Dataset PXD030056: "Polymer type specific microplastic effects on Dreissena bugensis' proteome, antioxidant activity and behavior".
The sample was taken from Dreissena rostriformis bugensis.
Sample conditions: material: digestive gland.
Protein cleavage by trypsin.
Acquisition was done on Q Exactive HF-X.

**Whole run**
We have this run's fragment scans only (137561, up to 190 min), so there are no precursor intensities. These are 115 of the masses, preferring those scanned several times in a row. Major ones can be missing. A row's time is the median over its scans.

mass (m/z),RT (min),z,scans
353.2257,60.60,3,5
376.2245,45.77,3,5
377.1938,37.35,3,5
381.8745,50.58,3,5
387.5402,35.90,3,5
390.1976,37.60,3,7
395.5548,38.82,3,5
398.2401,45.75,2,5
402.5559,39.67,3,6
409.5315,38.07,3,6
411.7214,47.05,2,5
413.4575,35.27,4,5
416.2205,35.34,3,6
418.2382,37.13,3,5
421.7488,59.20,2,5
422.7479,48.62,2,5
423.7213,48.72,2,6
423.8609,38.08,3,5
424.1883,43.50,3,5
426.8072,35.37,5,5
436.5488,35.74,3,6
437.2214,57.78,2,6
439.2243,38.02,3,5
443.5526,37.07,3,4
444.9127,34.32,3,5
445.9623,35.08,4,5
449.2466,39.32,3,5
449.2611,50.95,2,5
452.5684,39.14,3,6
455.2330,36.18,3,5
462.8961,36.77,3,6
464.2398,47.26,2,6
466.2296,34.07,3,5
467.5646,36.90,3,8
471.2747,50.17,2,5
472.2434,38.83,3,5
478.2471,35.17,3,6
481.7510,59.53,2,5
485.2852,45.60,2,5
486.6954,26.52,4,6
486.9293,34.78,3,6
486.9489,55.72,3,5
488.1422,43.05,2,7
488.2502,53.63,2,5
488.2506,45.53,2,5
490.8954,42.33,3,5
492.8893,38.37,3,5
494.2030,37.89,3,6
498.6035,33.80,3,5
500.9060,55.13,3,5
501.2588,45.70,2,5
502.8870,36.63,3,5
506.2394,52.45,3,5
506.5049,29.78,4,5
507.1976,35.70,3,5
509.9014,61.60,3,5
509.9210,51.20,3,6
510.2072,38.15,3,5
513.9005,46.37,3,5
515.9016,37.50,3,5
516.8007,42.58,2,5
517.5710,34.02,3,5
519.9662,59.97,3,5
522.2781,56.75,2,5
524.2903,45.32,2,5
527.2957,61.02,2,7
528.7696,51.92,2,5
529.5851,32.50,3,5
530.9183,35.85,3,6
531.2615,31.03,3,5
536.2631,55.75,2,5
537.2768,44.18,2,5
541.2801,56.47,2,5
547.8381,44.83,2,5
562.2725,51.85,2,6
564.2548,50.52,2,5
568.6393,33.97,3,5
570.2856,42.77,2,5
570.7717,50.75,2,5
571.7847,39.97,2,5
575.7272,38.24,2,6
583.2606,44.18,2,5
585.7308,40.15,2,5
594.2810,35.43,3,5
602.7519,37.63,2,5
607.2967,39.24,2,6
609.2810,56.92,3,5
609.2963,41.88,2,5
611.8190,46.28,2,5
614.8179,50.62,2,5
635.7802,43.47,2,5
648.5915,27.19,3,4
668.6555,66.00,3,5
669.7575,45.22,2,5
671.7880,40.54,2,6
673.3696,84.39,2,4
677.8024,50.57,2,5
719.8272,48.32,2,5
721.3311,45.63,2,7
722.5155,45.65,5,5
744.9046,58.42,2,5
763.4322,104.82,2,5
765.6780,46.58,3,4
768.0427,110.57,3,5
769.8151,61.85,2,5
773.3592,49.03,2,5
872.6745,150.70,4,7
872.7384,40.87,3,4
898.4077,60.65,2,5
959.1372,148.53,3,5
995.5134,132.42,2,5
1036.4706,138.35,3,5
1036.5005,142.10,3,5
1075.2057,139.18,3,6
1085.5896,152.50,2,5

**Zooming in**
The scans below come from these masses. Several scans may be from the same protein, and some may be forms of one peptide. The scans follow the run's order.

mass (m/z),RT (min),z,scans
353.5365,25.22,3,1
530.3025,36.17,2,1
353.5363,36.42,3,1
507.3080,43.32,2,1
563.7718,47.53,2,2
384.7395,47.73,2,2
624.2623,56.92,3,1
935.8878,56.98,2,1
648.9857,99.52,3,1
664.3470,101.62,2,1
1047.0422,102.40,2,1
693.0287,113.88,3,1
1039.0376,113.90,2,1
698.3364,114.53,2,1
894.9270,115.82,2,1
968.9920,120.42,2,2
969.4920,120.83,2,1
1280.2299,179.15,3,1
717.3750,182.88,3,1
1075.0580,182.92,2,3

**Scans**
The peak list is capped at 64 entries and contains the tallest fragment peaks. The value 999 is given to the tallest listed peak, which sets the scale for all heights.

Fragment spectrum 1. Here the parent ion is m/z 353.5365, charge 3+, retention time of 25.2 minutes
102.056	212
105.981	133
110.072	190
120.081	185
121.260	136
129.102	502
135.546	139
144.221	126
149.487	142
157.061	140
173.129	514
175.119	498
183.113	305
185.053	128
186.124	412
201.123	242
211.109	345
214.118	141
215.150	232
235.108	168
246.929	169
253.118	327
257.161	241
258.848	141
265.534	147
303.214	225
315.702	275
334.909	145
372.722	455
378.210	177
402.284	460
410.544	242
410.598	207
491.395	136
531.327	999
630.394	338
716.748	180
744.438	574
Identified fragments: 175.119 is y1, 303.214 is y2, 402.284 is y3, 531.327 is y4, 630.394 is y5, 315.702 is y5 2+, 744.438 is y6, 372.722 is y6 2+, 257.161 is y4-H2O 2+, 185.053 is b2-NH3, 173.129 is int. SI-CO, 183.113 is int. SI-H2O, 186.124 is int. NV-CO, 201.123 is int. SI, 214.118 is int. NV, 102.056 is imm(E)
Proposed peptide: NSINVEVKR
How sure: very strong, 99%
From: FAD-binding PCMH-type domain-containing protein (DPMN_053546, A0A9D4CMA9, Dreissena polymorpha)

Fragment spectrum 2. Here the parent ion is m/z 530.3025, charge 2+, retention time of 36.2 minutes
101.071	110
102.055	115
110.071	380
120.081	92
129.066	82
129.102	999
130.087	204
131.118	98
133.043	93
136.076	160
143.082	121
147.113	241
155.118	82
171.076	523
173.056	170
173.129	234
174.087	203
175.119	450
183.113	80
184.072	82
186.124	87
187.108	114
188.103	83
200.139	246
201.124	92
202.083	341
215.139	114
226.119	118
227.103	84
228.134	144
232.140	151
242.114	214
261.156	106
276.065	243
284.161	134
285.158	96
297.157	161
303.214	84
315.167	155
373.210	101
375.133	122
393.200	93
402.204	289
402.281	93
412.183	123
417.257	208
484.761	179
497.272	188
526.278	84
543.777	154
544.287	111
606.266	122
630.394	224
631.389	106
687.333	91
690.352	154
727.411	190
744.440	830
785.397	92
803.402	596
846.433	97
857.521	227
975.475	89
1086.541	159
Identified fragments: 175.119 is y1, 303.214 is y2, 402.281 is y3, 630.394 is y5, 744.440 is y6, 857.521 is y7, 202.083 is b2, 315.167 is b3, 727.411 is y6-NH3, 184.072 is b2-H2O, 297.157 is b3-H2O, 412.183 is b4-NH3, 174.087 is a2, 102.055 is imm(E)
Proposed peptide: NSINVEVKR isolated at M+1
How sure: very strong, 99%
From: FAD-binding PCMH-type domain-containing protein (DPMN_053546, A0A9D4CMA9, Dreissena polymorpha)

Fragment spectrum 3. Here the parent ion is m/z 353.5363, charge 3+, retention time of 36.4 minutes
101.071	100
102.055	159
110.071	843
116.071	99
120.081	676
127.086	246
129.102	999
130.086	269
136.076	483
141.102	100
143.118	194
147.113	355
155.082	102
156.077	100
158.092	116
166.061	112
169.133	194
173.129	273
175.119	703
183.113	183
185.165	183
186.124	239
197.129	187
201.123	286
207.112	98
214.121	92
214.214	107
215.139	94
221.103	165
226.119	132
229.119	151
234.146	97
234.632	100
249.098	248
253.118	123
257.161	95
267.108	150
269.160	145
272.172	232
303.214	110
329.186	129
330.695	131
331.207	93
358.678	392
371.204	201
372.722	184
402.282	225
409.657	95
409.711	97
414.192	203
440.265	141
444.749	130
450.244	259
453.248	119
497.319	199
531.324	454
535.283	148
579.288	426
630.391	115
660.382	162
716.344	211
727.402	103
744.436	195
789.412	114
The same precursor as scan 1, but 11 min later. Shared peaks include that scan's y1, y2, y3, y4, y5, y6 and y6 2+.
Identified fragments: 175.119 is y1, 303.214 is y2, 402.282 is y3, 531.324 is y4, 630.391 is y5, 744.436 is y6, 372.722 is y6 2+, 158.092 is y1-NH3, 257.161 is y4-H2O 2+, 727.402 is y6-NH3, 102.055 is imm(E)
Proposed peptide: NSINVEVKR
How sure: very strong, 99%
From: FAD-binding PCMH-type domain-containing protein (DPMN_053546, A0A9D4CMA9, Dreissena polymorpha)

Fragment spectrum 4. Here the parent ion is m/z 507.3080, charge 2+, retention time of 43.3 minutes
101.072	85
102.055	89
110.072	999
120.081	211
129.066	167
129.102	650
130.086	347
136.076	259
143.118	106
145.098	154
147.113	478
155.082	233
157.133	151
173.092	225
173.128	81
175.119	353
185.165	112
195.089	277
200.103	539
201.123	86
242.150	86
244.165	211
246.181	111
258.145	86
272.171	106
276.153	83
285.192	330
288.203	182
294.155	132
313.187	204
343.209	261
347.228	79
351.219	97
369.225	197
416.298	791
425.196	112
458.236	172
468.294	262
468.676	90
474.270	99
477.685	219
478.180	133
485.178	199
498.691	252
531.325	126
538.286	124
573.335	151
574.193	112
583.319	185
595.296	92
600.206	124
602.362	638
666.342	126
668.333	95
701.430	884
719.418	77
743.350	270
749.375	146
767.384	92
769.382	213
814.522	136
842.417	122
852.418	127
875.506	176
Identified fragments: 147.113 is y1, 416.298 is y3, 531.325 is y4, 602.362 is y5, 701.430 is y6, 351.219 is y6 2+, 814.522 is y7, 129.066 is b2, 200.103 is b3, 313.187 is b4, 129.102 is y1-H2O, 130.086 is y1-NH3, 101.072 is a2, 285.192 is a4, 242.150 is int. GAI
Proposed peptide: AGAIVADIRK
How sure: very strong, 99%
From: Elongation factor EFG domain-containing protein (DPMN_107684, A0A9D4QL98, Dreissena polymorpha)
Probably mixed in: HGVMIGATVK, charge 2, m/z 506.78; its peaks: 195.089 is b2, 246.181 is y2, 294.155 is b3, 347.228 is y3, 425.196 is b4, 666.342 is b7, 767.384 is b8, 875.506 is y9

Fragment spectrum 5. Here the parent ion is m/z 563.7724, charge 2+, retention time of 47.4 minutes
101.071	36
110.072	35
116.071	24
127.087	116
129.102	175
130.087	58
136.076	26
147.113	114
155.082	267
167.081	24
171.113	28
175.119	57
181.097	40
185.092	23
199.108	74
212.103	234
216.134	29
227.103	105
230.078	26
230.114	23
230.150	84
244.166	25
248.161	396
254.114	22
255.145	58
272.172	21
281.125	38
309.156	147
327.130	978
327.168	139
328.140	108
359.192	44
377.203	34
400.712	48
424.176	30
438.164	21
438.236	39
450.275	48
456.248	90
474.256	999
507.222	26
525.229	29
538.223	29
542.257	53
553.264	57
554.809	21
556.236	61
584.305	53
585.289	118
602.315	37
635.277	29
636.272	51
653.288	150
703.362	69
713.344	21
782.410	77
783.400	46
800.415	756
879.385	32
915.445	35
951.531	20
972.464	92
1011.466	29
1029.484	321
Identified fragments: 147.113 is y1, 248.161 is y2, 377.203 is y3, 474.256 is y4, 602.315 is y5, 703.362 is y6, 800.415 is y7, 400.712 is y7 2+, 915.445 is y8, 972.464 is y9, 1029.484 is y10, 155.082 is b2, 212.103 is b3, 327.130 is b4, 525.229 is b6, 653.288 is b7, 879.385 is b9, 129.102 is y1-H2O, 130.087 is y1-NH3, 230.150 is y2-H2O, 359.192 is y3-H2O, 456.248 is y4-H2O, 584.305 is y5-H2O, 585.289 is y5-NH3, 782.410 is y7-H2O, 1011.466 is y10-H2O, 507.222 is b6-H2O, 635.277 is b7-H2O, 127.087 is a2, 171.113 is int. PT-CO, 181.097 is int. PT-H2O, 199.108 is int. PT, 227.103 is int. PE, 230.078 is int. GGD, 230.114 is int. TQ, 309.156 is int. PTQ-H2O, 327.168 is int. PTQ, 553.264 is int. PTQPE, 101.071 is imm(Q)
Proposed peptide: PGGDPTQPETK
How sure: very strong, 99%
From: Elongation factor EFG domain-containing protein (DPMN_107684, A0A9D4QL98, Dreissena polymorpha)

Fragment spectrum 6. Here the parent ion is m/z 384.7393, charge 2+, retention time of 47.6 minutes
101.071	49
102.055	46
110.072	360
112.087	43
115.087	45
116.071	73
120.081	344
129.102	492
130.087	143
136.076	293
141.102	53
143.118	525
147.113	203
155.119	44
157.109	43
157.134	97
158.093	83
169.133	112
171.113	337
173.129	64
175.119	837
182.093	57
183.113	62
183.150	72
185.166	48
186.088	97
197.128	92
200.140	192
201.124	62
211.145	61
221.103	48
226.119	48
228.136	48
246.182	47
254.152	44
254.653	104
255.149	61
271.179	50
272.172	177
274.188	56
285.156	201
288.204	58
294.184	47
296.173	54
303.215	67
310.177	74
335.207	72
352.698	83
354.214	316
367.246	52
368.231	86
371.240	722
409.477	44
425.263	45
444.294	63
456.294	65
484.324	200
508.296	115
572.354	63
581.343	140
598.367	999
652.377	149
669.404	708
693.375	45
Identified fragments: 175.119 is y1, 274.188 is y2, 371.240 is y3, 484.324 is y4, 598.367 is y5, 669.404 is y6, 335.207 is y6 2+, 171.113 is b2, 285.156 is b3, 157.109 is y1-H2O, 158.093 is y1-NH3, 354.214 is y3-NH3, 581.343 is y5-NH3, 652.377 is y6-NH3, 143.118 is a2, 169.133 is int. PV-CO, 183.150 is int. LP-CO, 186.088 is int. AN, 197.128 is int. PV, 200.140 is int. NL-CO, 211.145 is int. LP, 228.136 is int. NL, 112.087 is imm(R-NH3)
Proposed peptide: VANLPVR
How sure: very strong, 99%
From: FAD-binding PCMH-type domain-containing protein (DPMN_053546, A0A9D4CMA9, Dreissena polymorpha)

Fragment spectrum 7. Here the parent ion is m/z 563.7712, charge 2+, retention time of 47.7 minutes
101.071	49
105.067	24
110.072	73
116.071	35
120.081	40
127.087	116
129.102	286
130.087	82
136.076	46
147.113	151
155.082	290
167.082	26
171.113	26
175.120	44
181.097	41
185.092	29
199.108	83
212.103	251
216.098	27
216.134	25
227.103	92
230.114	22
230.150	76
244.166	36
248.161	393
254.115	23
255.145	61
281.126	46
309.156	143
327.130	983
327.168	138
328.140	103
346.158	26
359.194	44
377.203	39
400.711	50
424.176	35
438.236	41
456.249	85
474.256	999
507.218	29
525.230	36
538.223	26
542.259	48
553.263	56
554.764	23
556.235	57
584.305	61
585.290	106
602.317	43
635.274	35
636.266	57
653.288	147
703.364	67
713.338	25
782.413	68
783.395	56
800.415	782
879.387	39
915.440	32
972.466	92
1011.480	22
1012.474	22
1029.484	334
Same precursor as scan 5 and at about the same time. Shared peaks include that scan's y4, y5, y6, y7, y7 2+, y8, y9 and y10.
Identified fragments: 147.113 is y1, 248.161 is y2, 377.203 is y3, 474.256 is y4, 602.317 is y5, 703.364 is y6, 800.415 is y7, 400.711 is y7 2+, 915.440 is y8, 972.466 is y9, 1029.484 is y10, 155.082 is b2, 212.103 is b3, 327.130 is b4, 525.230 is b6, 653.288 is b7, 879.387 is b9, 129.102 is y1-H2O, 130.087 is y1-NH3, 230.150 is y2-H2O, 359.194 is y3-H2O, 456.249 is y4-H2O, 584.305 is y5-H2O, 585.290 is y5-NH3, 783.395 is y7-NH3, 1011.480 is y10-H2O, 507.218 is b6-H2O, 635.274 is b7-H2O, 636.266 is b7-NH3, 127.087 is a2, 554.764 is parent-H2O 2+, 171.113 is int. PT-CO, 181.097 is int. PT-H2O, 199.108 is int. PT, 227.103 is int. PE, 230.114 is int. TQ, 309.156 is int. PTQ-H2O, 327.168 is int. PTQ, 553.263 is int. PTQPE, 101.071 is imm(Q), 1012.474 is y10-H2O isotope
Proposed peptide: PGGDPTQPETK
How sure: very strong, 99%
From: Elongation factor EFG domain-containing protein (DPMN_107684, A0A9D4QL98, Dreissena polymorpha)

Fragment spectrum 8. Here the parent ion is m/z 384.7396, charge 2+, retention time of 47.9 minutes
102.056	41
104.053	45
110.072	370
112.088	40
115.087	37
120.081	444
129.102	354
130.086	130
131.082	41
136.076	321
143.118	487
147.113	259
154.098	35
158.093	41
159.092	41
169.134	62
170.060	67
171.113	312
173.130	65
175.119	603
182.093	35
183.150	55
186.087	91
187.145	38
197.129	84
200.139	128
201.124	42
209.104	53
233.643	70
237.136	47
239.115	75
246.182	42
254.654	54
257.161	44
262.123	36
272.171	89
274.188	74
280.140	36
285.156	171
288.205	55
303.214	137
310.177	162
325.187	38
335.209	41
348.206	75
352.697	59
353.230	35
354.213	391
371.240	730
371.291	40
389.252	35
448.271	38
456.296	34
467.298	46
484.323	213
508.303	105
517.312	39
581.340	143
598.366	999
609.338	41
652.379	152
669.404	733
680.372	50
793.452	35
The same precursor as scan 6 and at about the same time. The peaks in common include scan 6's b3, y1, y2, y3, y4, y5, y6 and y6 2+.
Identified fragments: 175.119 is y1, 274.188 is y2, 371.240 is y3, 484.323 is y4, 598.366 is y5, 669.404 is y6, 335.209 is y6 2+, 171.113 is b2, 285.156 is b3, 158.093 is y1-NH3, 353.230 is y3-H2O, 354.213 is y3-NH3, 467.298 is y4-NH3, 581.340 is y5-NH3, 652.379 is y6-NH3, 143.118 is a2, 257.161 is a3, 169.134 is int. PV-CO, 186.087 is int. AN, 197.129 is int. PV, 325.187 is int. NLP, 112.088 is imm(R-NH3)
Proposed peptide: VANLPVR
How sure: strong, 95%
From: FAD-binding PCMH-type domain-containing protein (DPMN_053546, A0A9D4CMA9, Dreissena polymorpha)

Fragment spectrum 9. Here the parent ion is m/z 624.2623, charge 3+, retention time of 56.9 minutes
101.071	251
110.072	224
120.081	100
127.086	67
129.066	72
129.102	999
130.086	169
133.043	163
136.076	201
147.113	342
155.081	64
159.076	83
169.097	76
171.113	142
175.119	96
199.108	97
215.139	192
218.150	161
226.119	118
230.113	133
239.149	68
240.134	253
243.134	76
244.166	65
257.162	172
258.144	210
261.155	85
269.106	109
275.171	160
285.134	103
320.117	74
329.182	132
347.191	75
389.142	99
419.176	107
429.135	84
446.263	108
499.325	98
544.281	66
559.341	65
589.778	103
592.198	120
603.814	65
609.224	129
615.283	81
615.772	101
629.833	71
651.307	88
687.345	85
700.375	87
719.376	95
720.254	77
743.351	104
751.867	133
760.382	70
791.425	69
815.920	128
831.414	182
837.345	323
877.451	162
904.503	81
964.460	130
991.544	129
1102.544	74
Identified fragments: 147.113 is y1, 218.150 is y2, 347.191 is y3, 446.263 is y4, 559.341 is y5, 719.376 is y6, 877.451 is y8, 269.106 is b2, 429.135 is b3, 592.198 is b4, 720.254 is b5, 389.142 is b6 2+, 129.102 is y1-H2O, 130.086 is y1-NH3, 329.182 is y3-H2O, 101.071 is imm(Q), 110.072 is imm(H), 133.043 is imm(C(cam)), 136.076 is imm(Y)
Proposed peptide: HMC(+57.02)YQGGC(+57.02)GTC(+57.02)LVEAK
How sure: very strong, 99%
From: FAD-binding PCMH-type domain-containing protein (DPMN_053546, A0A9D4CMA9, Dreissena polymorpha)

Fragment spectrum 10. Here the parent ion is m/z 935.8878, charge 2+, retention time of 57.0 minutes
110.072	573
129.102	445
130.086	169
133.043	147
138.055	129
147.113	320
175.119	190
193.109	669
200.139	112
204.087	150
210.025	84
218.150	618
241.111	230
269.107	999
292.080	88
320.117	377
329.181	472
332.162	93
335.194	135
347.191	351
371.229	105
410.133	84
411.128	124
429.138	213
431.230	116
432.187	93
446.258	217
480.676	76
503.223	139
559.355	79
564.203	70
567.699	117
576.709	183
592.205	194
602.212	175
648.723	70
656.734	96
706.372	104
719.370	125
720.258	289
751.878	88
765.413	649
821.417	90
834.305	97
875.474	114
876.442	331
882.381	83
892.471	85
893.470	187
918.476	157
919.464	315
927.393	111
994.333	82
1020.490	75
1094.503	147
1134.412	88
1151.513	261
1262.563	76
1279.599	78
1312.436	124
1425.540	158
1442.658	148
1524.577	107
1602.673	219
Same neutral mass as scan 9, in a different charge state and at about the same time. The peaks in common include scan 9's b3, b4, b5, y1, y2, y3, y4 and y6.
Identified fragments: 147.113 is y1, 218.150 is y2, 347.191 is y3, 446.258 is y4, 559.355 is y5, 719.370 is y6, 1094.503 is y10, 1151.513 is y11, 1279.599 is y12, 1442.658 is y13, 1602.673 is y14, 269.107 is b2, 429.138 is b3, 592.205 is b4, 720.258 is b5, 834.305 is b7, 994.333 is b8, 576.709 is b10 2+, 1312.436 is b11, 1425.540 is b12, 1524.577 is b13, 129.102 is y1-H2O, 130.086 is y1-NH3, 200.139 is y2-H2O, 329.181 is y3-H2O, 1262.563 is y12-NH3, 411.128 is b3-H2O, 1134.412 is b10-H2O, 567.699 is b10-H2O 2+, 241.111 is a2, 564.203 is a4, 927.393 is parent-NH3 2+, 292.080 is int. MC(+57.02), 110.072 is imm(H), 133.043 is imm(C(cam))
Proposed peptide: HMC(+57.02)YQGGC(+57.02)GTC(+57.02)LVEAK
How sure: very strong, 99%
From: FAD-binding PCMH-type domain-containing protein (DPMN_053546, A0A9D4CMA9, Dreissena polymorpha)

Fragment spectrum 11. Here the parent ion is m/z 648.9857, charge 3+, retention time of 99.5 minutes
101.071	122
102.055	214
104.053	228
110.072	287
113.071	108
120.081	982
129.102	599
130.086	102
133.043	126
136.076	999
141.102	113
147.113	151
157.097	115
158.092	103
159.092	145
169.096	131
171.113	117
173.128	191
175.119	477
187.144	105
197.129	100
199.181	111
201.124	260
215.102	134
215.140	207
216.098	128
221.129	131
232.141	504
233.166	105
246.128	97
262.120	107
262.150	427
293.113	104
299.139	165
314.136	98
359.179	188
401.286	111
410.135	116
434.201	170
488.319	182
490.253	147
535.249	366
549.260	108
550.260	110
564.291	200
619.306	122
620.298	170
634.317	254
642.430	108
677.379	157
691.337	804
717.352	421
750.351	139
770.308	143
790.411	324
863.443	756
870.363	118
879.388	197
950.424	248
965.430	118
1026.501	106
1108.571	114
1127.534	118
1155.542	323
Identified fragments: 175.119 is y1, 232.141 is y2, 434.201 is y4, 535.249 is y5, 634.317 is y6, 691.337 is y7, 790.411 is y8, 564.291 is b4, 677.379 is b5, 863.443 is b7, 1026.501 is b8, 1155.542 is b9, 158.092 is y1-NH3, 619.306 is b10-NH3 2+, 129.102 is int. VG-CO, 157.097 is int. VG, 173.128 is int. VT-CO, 201.124 is int. VT, 293.113 is int. YE, 102.055 is imm(E), 120.081 is imm(F), 136.076 is imm(Y)
Proposed peptide: RFPYIADYEVGVTSDGR
How sure: very strong, 99%
From: FAD-binding PCMH-type domain-containing protein (DPMN_053546, A0A9D4CMA9, Dreissena polymorpha)

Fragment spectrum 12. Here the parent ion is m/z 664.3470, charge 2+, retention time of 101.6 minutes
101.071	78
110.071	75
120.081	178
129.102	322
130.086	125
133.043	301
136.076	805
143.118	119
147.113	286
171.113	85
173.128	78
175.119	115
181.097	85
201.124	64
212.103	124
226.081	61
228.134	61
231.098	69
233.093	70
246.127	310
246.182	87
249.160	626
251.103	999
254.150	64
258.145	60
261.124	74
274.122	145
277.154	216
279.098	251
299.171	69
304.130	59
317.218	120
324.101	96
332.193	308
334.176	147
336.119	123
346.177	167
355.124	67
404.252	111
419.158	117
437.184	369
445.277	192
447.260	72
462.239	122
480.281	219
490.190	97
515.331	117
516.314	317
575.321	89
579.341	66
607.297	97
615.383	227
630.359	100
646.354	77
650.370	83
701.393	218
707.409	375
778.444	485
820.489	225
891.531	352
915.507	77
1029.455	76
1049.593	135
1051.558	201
Identified fragments: 147.113 is y1, 246.182 is y2, 317.218 is y3, 480.281 is y4, 707.409 is y7, 820.489 is y8, 891.531 is y9, 1049.593 is y11, 279.098 is b2, 336.119 is b3, 129.102 is y1-H2O, 130.086 is y1-NH3, 419.158 is b4-H2O, 490.190 is b5-H2O, 251.103 is a2, 228.134 is int. GAV, 334.176 is int. AVY, 136.076 is imm(Y)
Proposed peptide: DYGTALGAVYAVK
How sure: very strong, 99%
From: FAD-binding PCMH-type domain-containing protein (DPMN_053546, A0A9D4CMA9, Dreissena polymorpha)

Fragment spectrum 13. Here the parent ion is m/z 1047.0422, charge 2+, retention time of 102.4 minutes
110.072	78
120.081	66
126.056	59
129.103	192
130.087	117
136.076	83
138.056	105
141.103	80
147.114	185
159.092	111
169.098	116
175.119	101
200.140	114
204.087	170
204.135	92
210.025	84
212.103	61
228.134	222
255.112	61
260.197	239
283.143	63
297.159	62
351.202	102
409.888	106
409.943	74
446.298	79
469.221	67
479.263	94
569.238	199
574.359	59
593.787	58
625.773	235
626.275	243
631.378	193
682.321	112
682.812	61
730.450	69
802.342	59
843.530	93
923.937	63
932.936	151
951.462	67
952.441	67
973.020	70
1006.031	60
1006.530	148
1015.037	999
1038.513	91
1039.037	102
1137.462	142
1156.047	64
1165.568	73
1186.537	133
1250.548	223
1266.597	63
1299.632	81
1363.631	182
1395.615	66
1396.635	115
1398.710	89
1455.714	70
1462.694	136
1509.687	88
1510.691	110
Identified fragments: 147.114 is y1, 260.197 is y2, 446.298 is y4, 574.359 is y5, 631.378 is y6, 730.450 is y7, 843.530 is y8, 1137.462 is b9, 569.238 is b9 2+, 1250.548 is b10, 625.773 is b10 2+, 1363.631 is b11, 682.321 is b11 2+, 1462.694 is b12, 129.103 is y1-H2O, 130.087 is y1-NH3, 1299.632 is b11-CH4SO, 1398.710 is b12-CH4SO, 1015.037 is parent-CH4SO 2+, 120.081 is imm(F), 626.275 is b10 2+ isotope
Proposed peptide: RGEM(+15.99)QENFEIIVGQSVLK
How sure: strong, 90%
From: Elongation factor EFG domain-containing protein (DPMN_107684, A0A9D4QL98, Dreissena polymorpha)

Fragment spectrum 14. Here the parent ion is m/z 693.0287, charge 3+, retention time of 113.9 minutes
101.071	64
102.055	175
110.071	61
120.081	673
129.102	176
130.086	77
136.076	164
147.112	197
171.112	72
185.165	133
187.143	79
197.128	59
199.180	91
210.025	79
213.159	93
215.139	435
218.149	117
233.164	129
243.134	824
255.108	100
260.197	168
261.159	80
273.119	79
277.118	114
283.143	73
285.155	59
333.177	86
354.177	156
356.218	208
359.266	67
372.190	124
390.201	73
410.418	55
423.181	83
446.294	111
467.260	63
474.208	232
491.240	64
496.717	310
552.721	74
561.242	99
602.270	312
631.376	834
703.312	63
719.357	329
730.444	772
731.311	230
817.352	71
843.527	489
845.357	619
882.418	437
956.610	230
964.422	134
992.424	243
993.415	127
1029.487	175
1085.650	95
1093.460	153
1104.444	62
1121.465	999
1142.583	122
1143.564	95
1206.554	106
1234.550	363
Compared with scan 13, the neutral mass is about 16.01 Da lighter. Shared peaks include that scan's y1, y2, y4, y6, y7 and y8. Moved by the same mass, divided by the ion's charge: that scan's b9 to 1121.465, b9 2+ to 561.242, b10 to 1234.550.
Identified fragments: 147.112 is y1, 260.197 is y2, 359.266 is y3, 446.294 is y4, 631.376 is y6, 730.444 is y7, 843.527 is y8, 956.610 is y9, 1085.650 is y10, 474.208 is b4, 602.270 is b5, 731.311 is b6, 845.357 is b7, 423.181 is b7 2+, 992.424 is b8, 496.717 is b8 2+, 1121.465 is b9, 561.242 is b9 2+, 1234.550 is b10, 129.102 is y1-H2O, 130.086 is y1-NH3, 215.139 is y4-NH3 2+, 1104.444 is b9-NH3, 552.721 is b9-NH3 2+, 703.312 is a6, 964.422 is a8, 1206.554 is a10, 185.165 is int. IV-CO, 213.159 is int. IV, 243.134 is int. EI, 255.108 is int. GQS-H2O, 273.119 is int. GQS, 277.118 is int. FE, 285.155 is int. VGQ, 356.218 is int. EII, 372.190 is int. VGQS, 390.201 is int. FEI, 101.071 is imm(Q), 102.055 is imm(E), 120.081 is imm(F)
Proposed peptide: RGEMQENFEIIVGQSVLK
How sure: very strong, 99%
From: Elongation factor EFG domain-containing protein (DPMN_107684, A0A9D4QL98, Dreissena polymorpha)

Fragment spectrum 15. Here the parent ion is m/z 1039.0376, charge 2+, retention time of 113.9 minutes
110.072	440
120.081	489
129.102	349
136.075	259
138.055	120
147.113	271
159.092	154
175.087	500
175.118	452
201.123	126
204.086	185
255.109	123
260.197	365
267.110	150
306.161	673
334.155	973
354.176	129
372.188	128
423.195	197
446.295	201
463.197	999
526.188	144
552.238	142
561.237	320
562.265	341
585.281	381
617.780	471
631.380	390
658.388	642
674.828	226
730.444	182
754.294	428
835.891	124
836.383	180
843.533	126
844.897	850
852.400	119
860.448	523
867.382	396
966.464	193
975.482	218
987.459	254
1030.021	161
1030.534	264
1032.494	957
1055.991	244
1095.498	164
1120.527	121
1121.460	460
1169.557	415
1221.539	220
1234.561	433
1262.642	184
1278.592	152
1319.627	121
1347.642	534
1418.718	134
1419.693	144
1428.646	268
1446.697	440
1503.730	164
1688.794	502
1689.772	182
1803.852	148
The same neutral mass as scan 14, at another charge and at about the same time. The peaks in common include scan 14's b9 2+, b10, y1, y2, y4, y6, y7 and y8.
Identified fragments: 147.113 is y1, 260.197 is y2, 446.295 is y4, 631.380 is y6, 730.444 is y7, 843.533 is y8, 1121.460 is b9, 561.237 is b9 2+, 1234.561 is b10, 617.780 is b10 2+, 1347.642 is b11, 1446.697 is b12, 1503.730 is b13, 129.102 is y1-H2O, 552.238 is b9-H2O 2+, 1418.718 is a12, 1030.021 is parent-H2O 2+, 1030.534 is parent-NH3 2+, 372.188 is int. VGQS, 120.081 is imm(F)
Proposed peptide: RGEMQENFEIIVGQSVLK
How sure: strong, 90%
From: Elongation factor EFG domain-containing protein (DPMN_107684, A0A9D4QL98, Dreissena polymorpha)
Probably mixed in: FWEVISDEHGIDPTGTYHGDSDLQLER, charge 3, m/z 1039.48; its peaks: 175.118 is y1, 334.155 is b2, 463.197 is b3, 562.265 is b4, 658.388 is y5, 860.448 is y7, 1032.494 is y9, 1169.557 is y10, 1428.646 is b12, 1688.794 is y15

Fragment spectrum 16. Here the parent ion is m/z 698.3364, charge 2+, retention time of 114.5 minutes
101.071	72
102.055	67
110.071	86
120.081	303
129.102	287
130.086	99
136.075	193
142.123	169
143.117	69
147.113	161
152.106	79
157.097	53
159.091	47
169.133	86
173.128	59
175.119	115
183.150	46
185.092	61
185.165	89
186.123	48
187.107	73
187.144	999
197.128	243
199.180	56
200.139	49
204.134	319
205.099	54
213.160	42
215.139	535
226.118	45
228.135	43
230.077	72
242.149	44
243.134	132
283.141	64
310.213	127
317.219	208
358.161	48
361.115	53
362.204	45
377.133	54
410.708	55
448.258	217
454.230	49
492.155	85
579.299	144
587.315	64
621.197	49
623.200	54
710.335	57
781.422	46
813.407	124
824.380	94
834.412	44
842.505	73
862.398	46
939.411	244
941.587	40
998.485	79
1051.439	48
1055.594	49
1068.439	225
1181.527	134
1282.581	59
Identified fragments: 147.113 is y1, 204.134 is y2, 317.219 is y3, 448.258 is y4, 579.299 is y5, 710.335 is y6, 824.380 is y7, 939.411 is y8, 1068.439 is y9, 1181.527 is y10, 1282.581 is y11, 215.139 is b2, 129.102 is y1-H2O, 130.086 is y1-NH3, 186.123 is y2-H2O, 187.107 is y2-NH3, 197.128 is b2-H2O, 310.213 is b3-H2O, 187.144 is a2, 230.077 is int. DN, 243.134 is int. LE, 358.161 is int. LED, 361.115 is int. DNM, 377.133 is int. NMM, 492.155 is int. DNMM, 102.055 is imm(E)
Proposed peptide: LTLEDNMMMLGK
How sure: very strong, 99%
From: FAD-binding PCMH-type domain-containing protein (DPMN_053546, A0A9D4CMA9, Dreissena polymorpha)

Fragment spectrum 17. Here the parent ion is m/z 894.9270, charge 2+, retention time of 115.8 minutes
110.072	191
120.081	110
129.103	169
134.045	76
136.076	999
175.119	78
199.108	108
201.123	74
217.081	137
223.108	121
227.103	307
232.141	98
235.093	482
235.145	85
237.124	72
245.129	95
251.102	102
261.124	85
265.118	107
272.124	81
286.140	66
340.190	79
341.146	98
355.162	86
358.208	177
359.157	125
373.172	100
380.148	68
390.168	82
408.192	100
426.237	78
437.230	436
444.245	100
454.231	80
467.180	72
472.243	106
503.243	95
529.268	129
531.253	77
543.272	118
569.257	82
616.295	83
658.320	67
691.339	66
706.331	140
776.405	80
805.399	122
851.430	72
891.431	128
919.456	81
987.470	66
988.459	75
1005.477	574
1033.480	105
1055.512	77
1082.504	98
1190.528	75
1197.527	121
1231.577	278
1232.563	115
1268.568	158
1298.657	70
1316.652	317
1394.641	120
Relative to scan 11, this peptide measures about 156.10 Da lighter. Shared peaks include that scan's y1, y2 and y7. Moved by the same mass: that scan's b4 to 408.192 (b3 here).
Identified fragments: 175.119 is y1, 232.141 is y2, 691.339 is y7, 919.456 is y9, 1082.504 is y10, 1197.527 is y11, 1268.568 is y12, 245.129 is b2, 408.192 is b3, 286.140 is int. EVG, 120.081 is imm(F), 136.076 is imm(Y)
Proposed peptide: FPYIADYEVGVTSDGR
How sure: very strong, 99%
From: FAD-binding PCMH-type domain-containing protein (DPMN_053546, A0A9D4CMA9, Dreissena polymorpha)

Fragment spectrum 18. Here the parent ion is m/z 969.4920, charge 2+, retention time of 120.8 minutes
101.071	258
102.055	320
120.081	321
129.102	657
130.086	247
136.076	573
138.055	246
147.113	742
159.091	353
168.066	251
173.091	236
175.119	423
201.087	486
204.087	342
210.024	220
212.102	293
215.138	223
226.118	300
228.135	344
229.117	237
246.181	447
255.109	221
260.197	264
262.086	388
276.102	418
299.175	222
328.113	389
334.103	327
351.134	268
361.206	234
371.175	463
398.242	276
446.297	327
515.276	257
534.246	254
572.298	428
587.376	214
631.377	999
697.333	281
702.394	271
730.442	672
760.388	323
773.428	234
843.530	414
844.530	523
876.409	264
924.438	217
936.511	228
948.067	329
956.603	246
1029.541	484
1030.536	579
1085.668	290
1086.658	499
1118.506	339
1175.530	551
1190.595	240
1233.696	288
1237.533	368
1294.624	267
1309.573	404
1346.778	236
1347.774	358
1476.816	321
Identified fragments: 147.113 is y1, 260.197 is y2, 446.297 is y4, 631.377 is y6, 730.442 is y7, 843.530 is y8, 956.603 is y9, 1085.668 is y10, 1346.778 is y12, 334.103 is b3, 129.102 is y1-H2O, 130.086 is y1-NH3, 398.242 is int. IVGQ, 101.071 is imm(Q), 102.055 is imm(E), 120.081 is imm(F), 844.530 is y8 isotope, 1347.774 is y12 isotope
Proposed peptide: GEM(+15.99)QENFEIIVGQSVLK isolated at M+1
How sure: very strong, 98%
From: Elongation factor EFG domain-containing protein (DPMN_107684, A0A9D4QL98, Dreissena polymorpha)

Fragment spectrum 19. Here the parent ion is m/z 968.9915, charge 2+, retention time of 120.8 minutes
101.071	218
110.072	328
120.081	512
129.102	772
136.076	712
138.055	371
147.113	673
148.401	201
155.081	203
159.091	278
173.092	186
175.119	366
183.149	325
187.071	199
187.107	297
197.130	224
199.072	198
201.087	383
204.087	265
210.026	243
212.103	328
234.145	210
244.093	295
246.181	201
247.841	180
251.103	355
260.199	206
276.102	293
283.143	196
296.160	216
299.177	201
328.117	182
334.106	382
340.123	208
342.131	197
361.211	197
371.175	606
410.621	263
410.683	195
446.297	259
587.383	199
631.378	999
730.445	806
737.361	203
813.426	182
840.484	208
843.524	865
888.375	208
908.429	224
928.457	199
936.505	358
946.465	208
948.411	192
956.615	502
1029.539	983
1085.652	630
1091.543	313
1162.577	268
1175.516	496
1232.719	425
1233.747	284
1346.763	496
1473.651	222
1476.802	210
Relative to scan 13, this peptide measures about 156.10 Da lighter. Shared peaks include that scan's y1, y2, y4, y6, y7 and y8.
Identified fragments: 147.113 is y1, 260.199 is y2, 446.297 is y4, 631.378 is y6, 730.445 is y7, 843.524 is y8, 956.615 is y9, 1085.652 is y10, 1232.719 is y11, 1346.763 is y12, 187.071 is b2, 334.106 is b3, 129.102 is y1-H2O, 1473.651 is b13-H2O, 101.071 is imm(Q), 120.081 is imm(F)
Proposed peptide: GEM(+15.99)QENFEIIVGQSVLK
How sure: very strong, 99%
From: Elongation factor EFG domain-containing protein (DPMN_107684, A0A9D4QL98, Dreissena polymorpha)

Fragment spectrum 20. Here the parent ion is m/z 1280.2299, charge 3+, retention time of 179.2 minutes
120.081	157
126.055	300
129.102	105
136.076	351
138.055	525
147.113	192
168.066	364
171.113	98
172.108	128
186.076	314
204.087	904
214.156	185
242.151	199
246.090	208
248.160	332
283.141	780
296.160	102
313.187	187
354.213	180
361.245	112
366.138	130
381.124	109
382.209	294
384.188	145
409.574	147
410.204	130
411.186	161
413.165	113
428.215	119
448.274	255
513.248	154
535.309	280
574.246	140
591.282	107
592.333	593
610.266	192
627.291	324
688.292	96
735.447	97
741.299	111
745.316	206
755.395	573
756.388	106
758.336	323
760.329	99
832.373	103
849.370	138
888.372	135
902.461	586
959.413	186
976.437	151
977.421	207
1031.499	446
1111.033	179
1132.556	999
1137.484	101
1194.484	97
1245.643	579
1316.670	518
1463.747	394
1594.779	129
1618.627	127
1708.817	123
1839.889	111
Identified fragments: 147.113 is y1, 248.160 is y2, 361.245 is y3, 448.274 is y4, 535.309 is y5, 592.333 is y6, 755.395 is y7, 902.461 is y8, 1031.499 is y9, 1132.556 is y10, 1245.643 is y11, 1316.670 is y12, 1463.747 is y13, 1594.779 is y14, 1708.817 is y15, 1839.889 is y16, 1111.033 is y20 2+, 242.151 is b2, 313.187 is b3, 428.215 is b4, 591.282 is b5, 849.370 is b8, 977.421 is b9, 1137.484 is b10, 1194.484 is b11, 1618.627 is b14, 129.102 is y1-H2O, 296.160 is b3-NH3, 410.204 is b4-H2O, 411.186 is b4-NH3, 574.246 is b5-NH3, 688.292 is b6-NH3, 745.316 is b7-NH3, 959.413 is b9-H2O, 214.156 is a2, 246.090 is int. MN, 283.141 is int. PGQ, 381.124 is int. C(+57.02)GY, 382.209 is int. PGQV, 384.188 is int. TPGQ, 513.248 is int. PGQVM, 627.291 is int. PGQVMN, 120.081 is imm(F), 136.076 is imm(Y)
Proposed peptide: QIAN(+0.98)YNGSQC(+57.02)GYC(+57.02)TPGQVMNMFALTEFYGSSLTK
How sure: very strong, 98%
From: FAD-binding PCMH-type domain-containing protein (DPMN_053546, A0A9D4CMA9, Dreissena polymorpha)

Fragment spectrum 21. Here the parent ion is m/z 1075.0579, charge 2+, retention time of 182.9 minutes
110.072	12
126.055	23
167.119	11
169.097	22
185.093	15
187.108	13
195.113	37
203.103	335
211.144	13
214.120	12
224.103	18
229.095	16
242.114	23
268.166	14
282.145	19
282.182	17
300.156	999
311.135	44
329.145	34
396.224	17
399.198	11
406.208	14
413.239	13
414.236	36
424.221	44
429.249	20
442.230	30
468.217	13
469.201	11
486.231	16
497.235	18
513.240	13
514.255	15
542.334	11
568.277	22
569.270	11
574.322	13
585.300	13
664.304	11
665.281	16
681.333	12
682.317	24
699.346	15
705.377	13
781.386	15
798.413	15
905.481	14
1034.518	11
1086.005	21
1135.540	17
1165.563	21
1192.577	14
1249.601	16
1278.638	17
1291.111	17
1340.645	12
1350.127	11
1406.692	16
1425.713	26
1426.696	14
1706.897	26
Identified fragments: 574.322 is y5, 905.481 is y8, 1034.518 is y9, 1165.563 is y10, 1278.638 is y11, 1425.713 is y12, 1706.897 is y15, 185.093 is b2, 242.114 is b3, 329.145 is b4, 442.230 is b5, 224.103 is b3-H2O, 311.135 is b4-H2O, 424.221 is b5-H2O, 214.120 is a3, 414.236 is a5
Proposed peptide: SPGSLPAIFIMESLMEQVAK isolated at M+1
How sure: strong, 90%
From: FAD-binding PCMH-type domain-containing protein (DPMN_053546, A0A9D4CMA9, Dreissena polymorpha)

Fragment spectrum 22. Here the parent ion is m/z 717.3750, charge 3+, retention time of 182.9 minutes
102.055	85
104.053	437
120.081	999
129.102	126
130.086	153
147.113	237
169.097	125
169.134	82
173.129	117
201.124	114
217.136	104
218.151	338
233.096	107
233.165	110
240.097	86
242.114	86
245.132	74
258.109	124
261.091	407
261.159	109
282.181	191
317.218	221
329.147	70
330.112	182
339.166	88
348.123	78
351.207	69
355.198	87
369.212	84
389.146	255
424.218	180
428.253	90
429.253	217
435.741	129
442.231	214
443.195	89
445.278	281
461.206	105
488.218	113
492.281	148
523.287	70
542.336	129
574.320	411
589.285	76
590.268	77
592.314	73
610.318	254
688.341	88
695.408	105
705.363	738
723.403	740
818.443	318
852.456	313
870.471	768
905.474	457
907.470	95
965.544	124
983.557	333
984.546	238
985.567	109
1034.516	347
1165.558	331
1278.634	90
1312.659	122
Identified fragments: 147.113 is y1, 218.151 is y2, 317.218 is y3, 445.278 is y4, 574.320 is y5, 705.363 is y6, 818.443 is y7, 905.474 is y8, 1034.516 is y9, 1165.558 is y10, 1278.634 is y11, 242.114 is b3, 329.147 is b4, 442.231 is b5, 610.318 is b7, 723.403 is b8, 870.471 is b9, 983.557 is b10, 129.102 is y1-H2O, 130.086 is y1-NH3, 201.124 is y2-NH3, 428.253 is y4-NH3, 688.341 is y6-NH3, 424.218 is b5-H2O, 592.314 is b7-H2O, 852.456 is b9-H2O, 965.544 is b10-H2O, 1312.659 is b13-H2O, 695.408 is a8, 169.097 is int. PA, 217.136 is int. IM-CO, 233.096 is int. ME-CO, 233.165 is int. IF-CO, 240.097 is int. EQ-H2O, 245.132 is int. IM, 258.109 is int. EQ, 261.091 is int. ME, 261.159 is int. IF, 282.181 is int. LPA, 330.112 is int. MES-H2O, 348.123 is int. MES, 355.198 is int. PGSL, 369.212 is int. SLPA, 389.146 is int. MEQ, 429.253 is int. PAIF, 461.206 is int. IMES, 488.218 is int. MEQV, 523.287 is int. PGSLPA, 542.336 is int. PAIFI, 102.055 is imm(E), 104.053 is imm(M), 120.081 is imm(F)
Proposed peptide: SPGSLPAIFIMESLMEQVAK isolated at M+2
How sure: very strong, 99%
From: FAD-binding PCMH-type domain-containing protein (DPMN_053546, A0A9D4CMA9, Dreissena polymorpha)

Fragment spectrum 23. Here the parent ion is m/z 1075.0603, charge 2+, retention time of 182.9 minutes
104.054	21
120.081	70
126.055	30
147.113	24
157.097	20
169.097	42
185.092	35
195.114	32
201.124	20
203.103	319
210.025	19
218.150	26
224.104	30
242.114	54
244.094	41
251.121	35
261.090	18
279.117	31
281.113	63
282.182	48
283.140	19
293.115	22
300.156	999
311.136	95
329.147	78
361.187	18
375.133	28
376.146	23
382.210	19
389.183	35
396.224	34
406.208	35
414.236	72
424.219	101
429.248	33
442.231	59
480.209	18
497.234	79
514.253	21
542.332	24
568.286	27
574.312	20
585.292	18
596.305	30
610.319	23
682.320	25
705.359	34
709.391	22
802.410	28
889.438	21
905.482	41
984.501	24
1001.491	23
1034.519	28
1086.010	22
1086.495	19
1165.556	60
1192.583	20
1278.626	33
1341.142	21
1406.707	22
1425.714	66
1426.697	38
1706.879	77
Identified fragments: 147.113 is y1, 218.150 is y2, 705.359 is y6, 905.482 is y8, 1034.519 is y9, 1165.556 is y10, 1425.714 is y12, 1706.879 is y15, 185.092 is b2, 242.114 is b3, 329.147 is b4, 442.231 is b5, 610.319 is b7, 201.124 is y2-NH3, 224.104 is b3-H2O, 311.136 is b4-H2O, 424.219 is b5-H2O, 157.097 is a2, 414.236 is a5, 282.182 is int. LPA, 429.248 is int. PAIF, 542.332 is int. PAIFI, 104.054 is imm(M), 120.081 is imm(F)
Proposed peptide: SPGSLPAIFIMESLMEQVAK isolated at M+1
How sure: very strong, 99%
From: FAD-binding PCMH-type domain-containing protein (DPMN_053546, A0A9D4CMA9, Dreissena polymorpha)

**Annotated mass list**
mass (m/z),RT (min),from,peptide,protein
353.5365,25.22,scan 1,NSINVEVKR,FAD-binding PCMH-type domain-containing protein (A0A9D4CMA9)
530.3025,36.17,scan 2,NSINVEVKR isolated at M+1,FAD-binding PCMH-type domain-containing protein (A0A9D4CMA9)
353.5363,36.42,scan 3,NSINVEVKR,FAD-binding PCMH-type domain-containing protein (A0A9D4CMA9)
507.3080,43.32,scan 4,AGAIVADIRK,Elongation factor EFG domain-containing protein (A0A9D4QL98)
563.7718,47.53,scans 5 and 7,PGGDPTQPETK,Elongation factor EFG domain-containing protein (A0A9D4QL98)
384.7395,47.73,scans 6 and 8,VANLPVR,FAD-binding PCMH-type domain-containing protein (A0A9D4CMA9)
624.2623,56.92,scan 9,HMC(+57.02)YQGGC(+57.02)GTC(+57.02)LVEAK,FAD-binding PCMH-type domain-containing protein (A0A9D4CMA9)
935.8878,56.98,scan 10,HMC(+57.02)YQGGC(+57.02)GTC(+57.02)LVEAK,FAD-binding PCMH-type domain-containing protein (A0A9D4CMA9)
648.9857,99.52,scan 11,RFPYIADYEVGVTSDGR,FAD-binding PCMH-type domain-containing protein (A0A9D4CMA9)
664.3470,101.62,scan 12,DYGTALGAVYAVK,FAD-binding PCMH-type domain-containing protein (A0A9D4CMA9)
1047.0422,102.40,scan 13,RGEM(+15.99)QENFEIIVGQSVLK,Elongation factor EFG domain-containing protein (A0A9D4QL98)
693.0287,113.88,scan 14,RGEMQENFEIIVGQSVLK,Elongation factor EFG domain-containing protein (A0A9D4QL98)
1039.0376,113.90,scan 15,RGEMQENFEIIVGQSVLK,Elongation factor EFG domain-containing protein (A0A9D4QL98)
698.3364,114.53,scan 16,LTLEDNMMMLGK,FAD-binding PCMH-type domain-containing protein (A0A9D4CMA9)
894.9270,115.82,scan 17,FPYIADYEVGVTSDGR,FAD-binding PCMH-type domain-containing protein (A0A9D4CMA9)
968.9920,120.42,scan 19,GEM(+15.99)QENFEIIVGQSVLK,Elongation factor EFG domain-containing protein (A0A9D4QL98)
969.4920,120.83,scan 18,GEM(+15.99)QENFEIIVGQSVLK isolated at M+1,Elongation factor EFG domain-containing protein (A0A9D4QL98)
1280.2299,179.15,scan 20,QIAN(+0.98)YNGSQC(+57.02)GYC(+57.02)TPGQVMNMFALTEFYGSSLTK,FAD-binding PCMH-type domain-containing protein (A0A9D4CMA9)
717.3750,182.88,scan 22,SPGSLPAIFIMESLMEQVAK isolated at M+2,FAD-binding PCMH-type domain-containing protein (A0A9D4CMA9)
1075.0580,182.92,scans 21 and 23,SPGSLPAIFIMESLMEQVAK isolated at M+1,FAD-binding PCMH-type domain-containing protein (A0A9D4CMA9)

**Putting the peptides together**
- Scans 1, 2, 3, 6, 8, 9, 10, 11, 12, 16, 17, 20, 21, 22 and 23: 9 peptides of FAD-binding PCMH-type domain-containing protein (DPMN_053546, A0A9D4CMA9, Dreissena polymorpha). These scans cover residues 94-109, 157-190, 365-371, 692-704, 803-811, 845-873 and 929-948 of its 1301 residues.
- Scans 4, 5, 7, 13, 14, 15, 18 and 19: 4 peptides of Elongation factor EFG domain-containing protein (DPMN_107684, A0A9D4QL98, Dreissena polymorpha). These scans cover residues 35-52 and 88-108 of its 126 residues.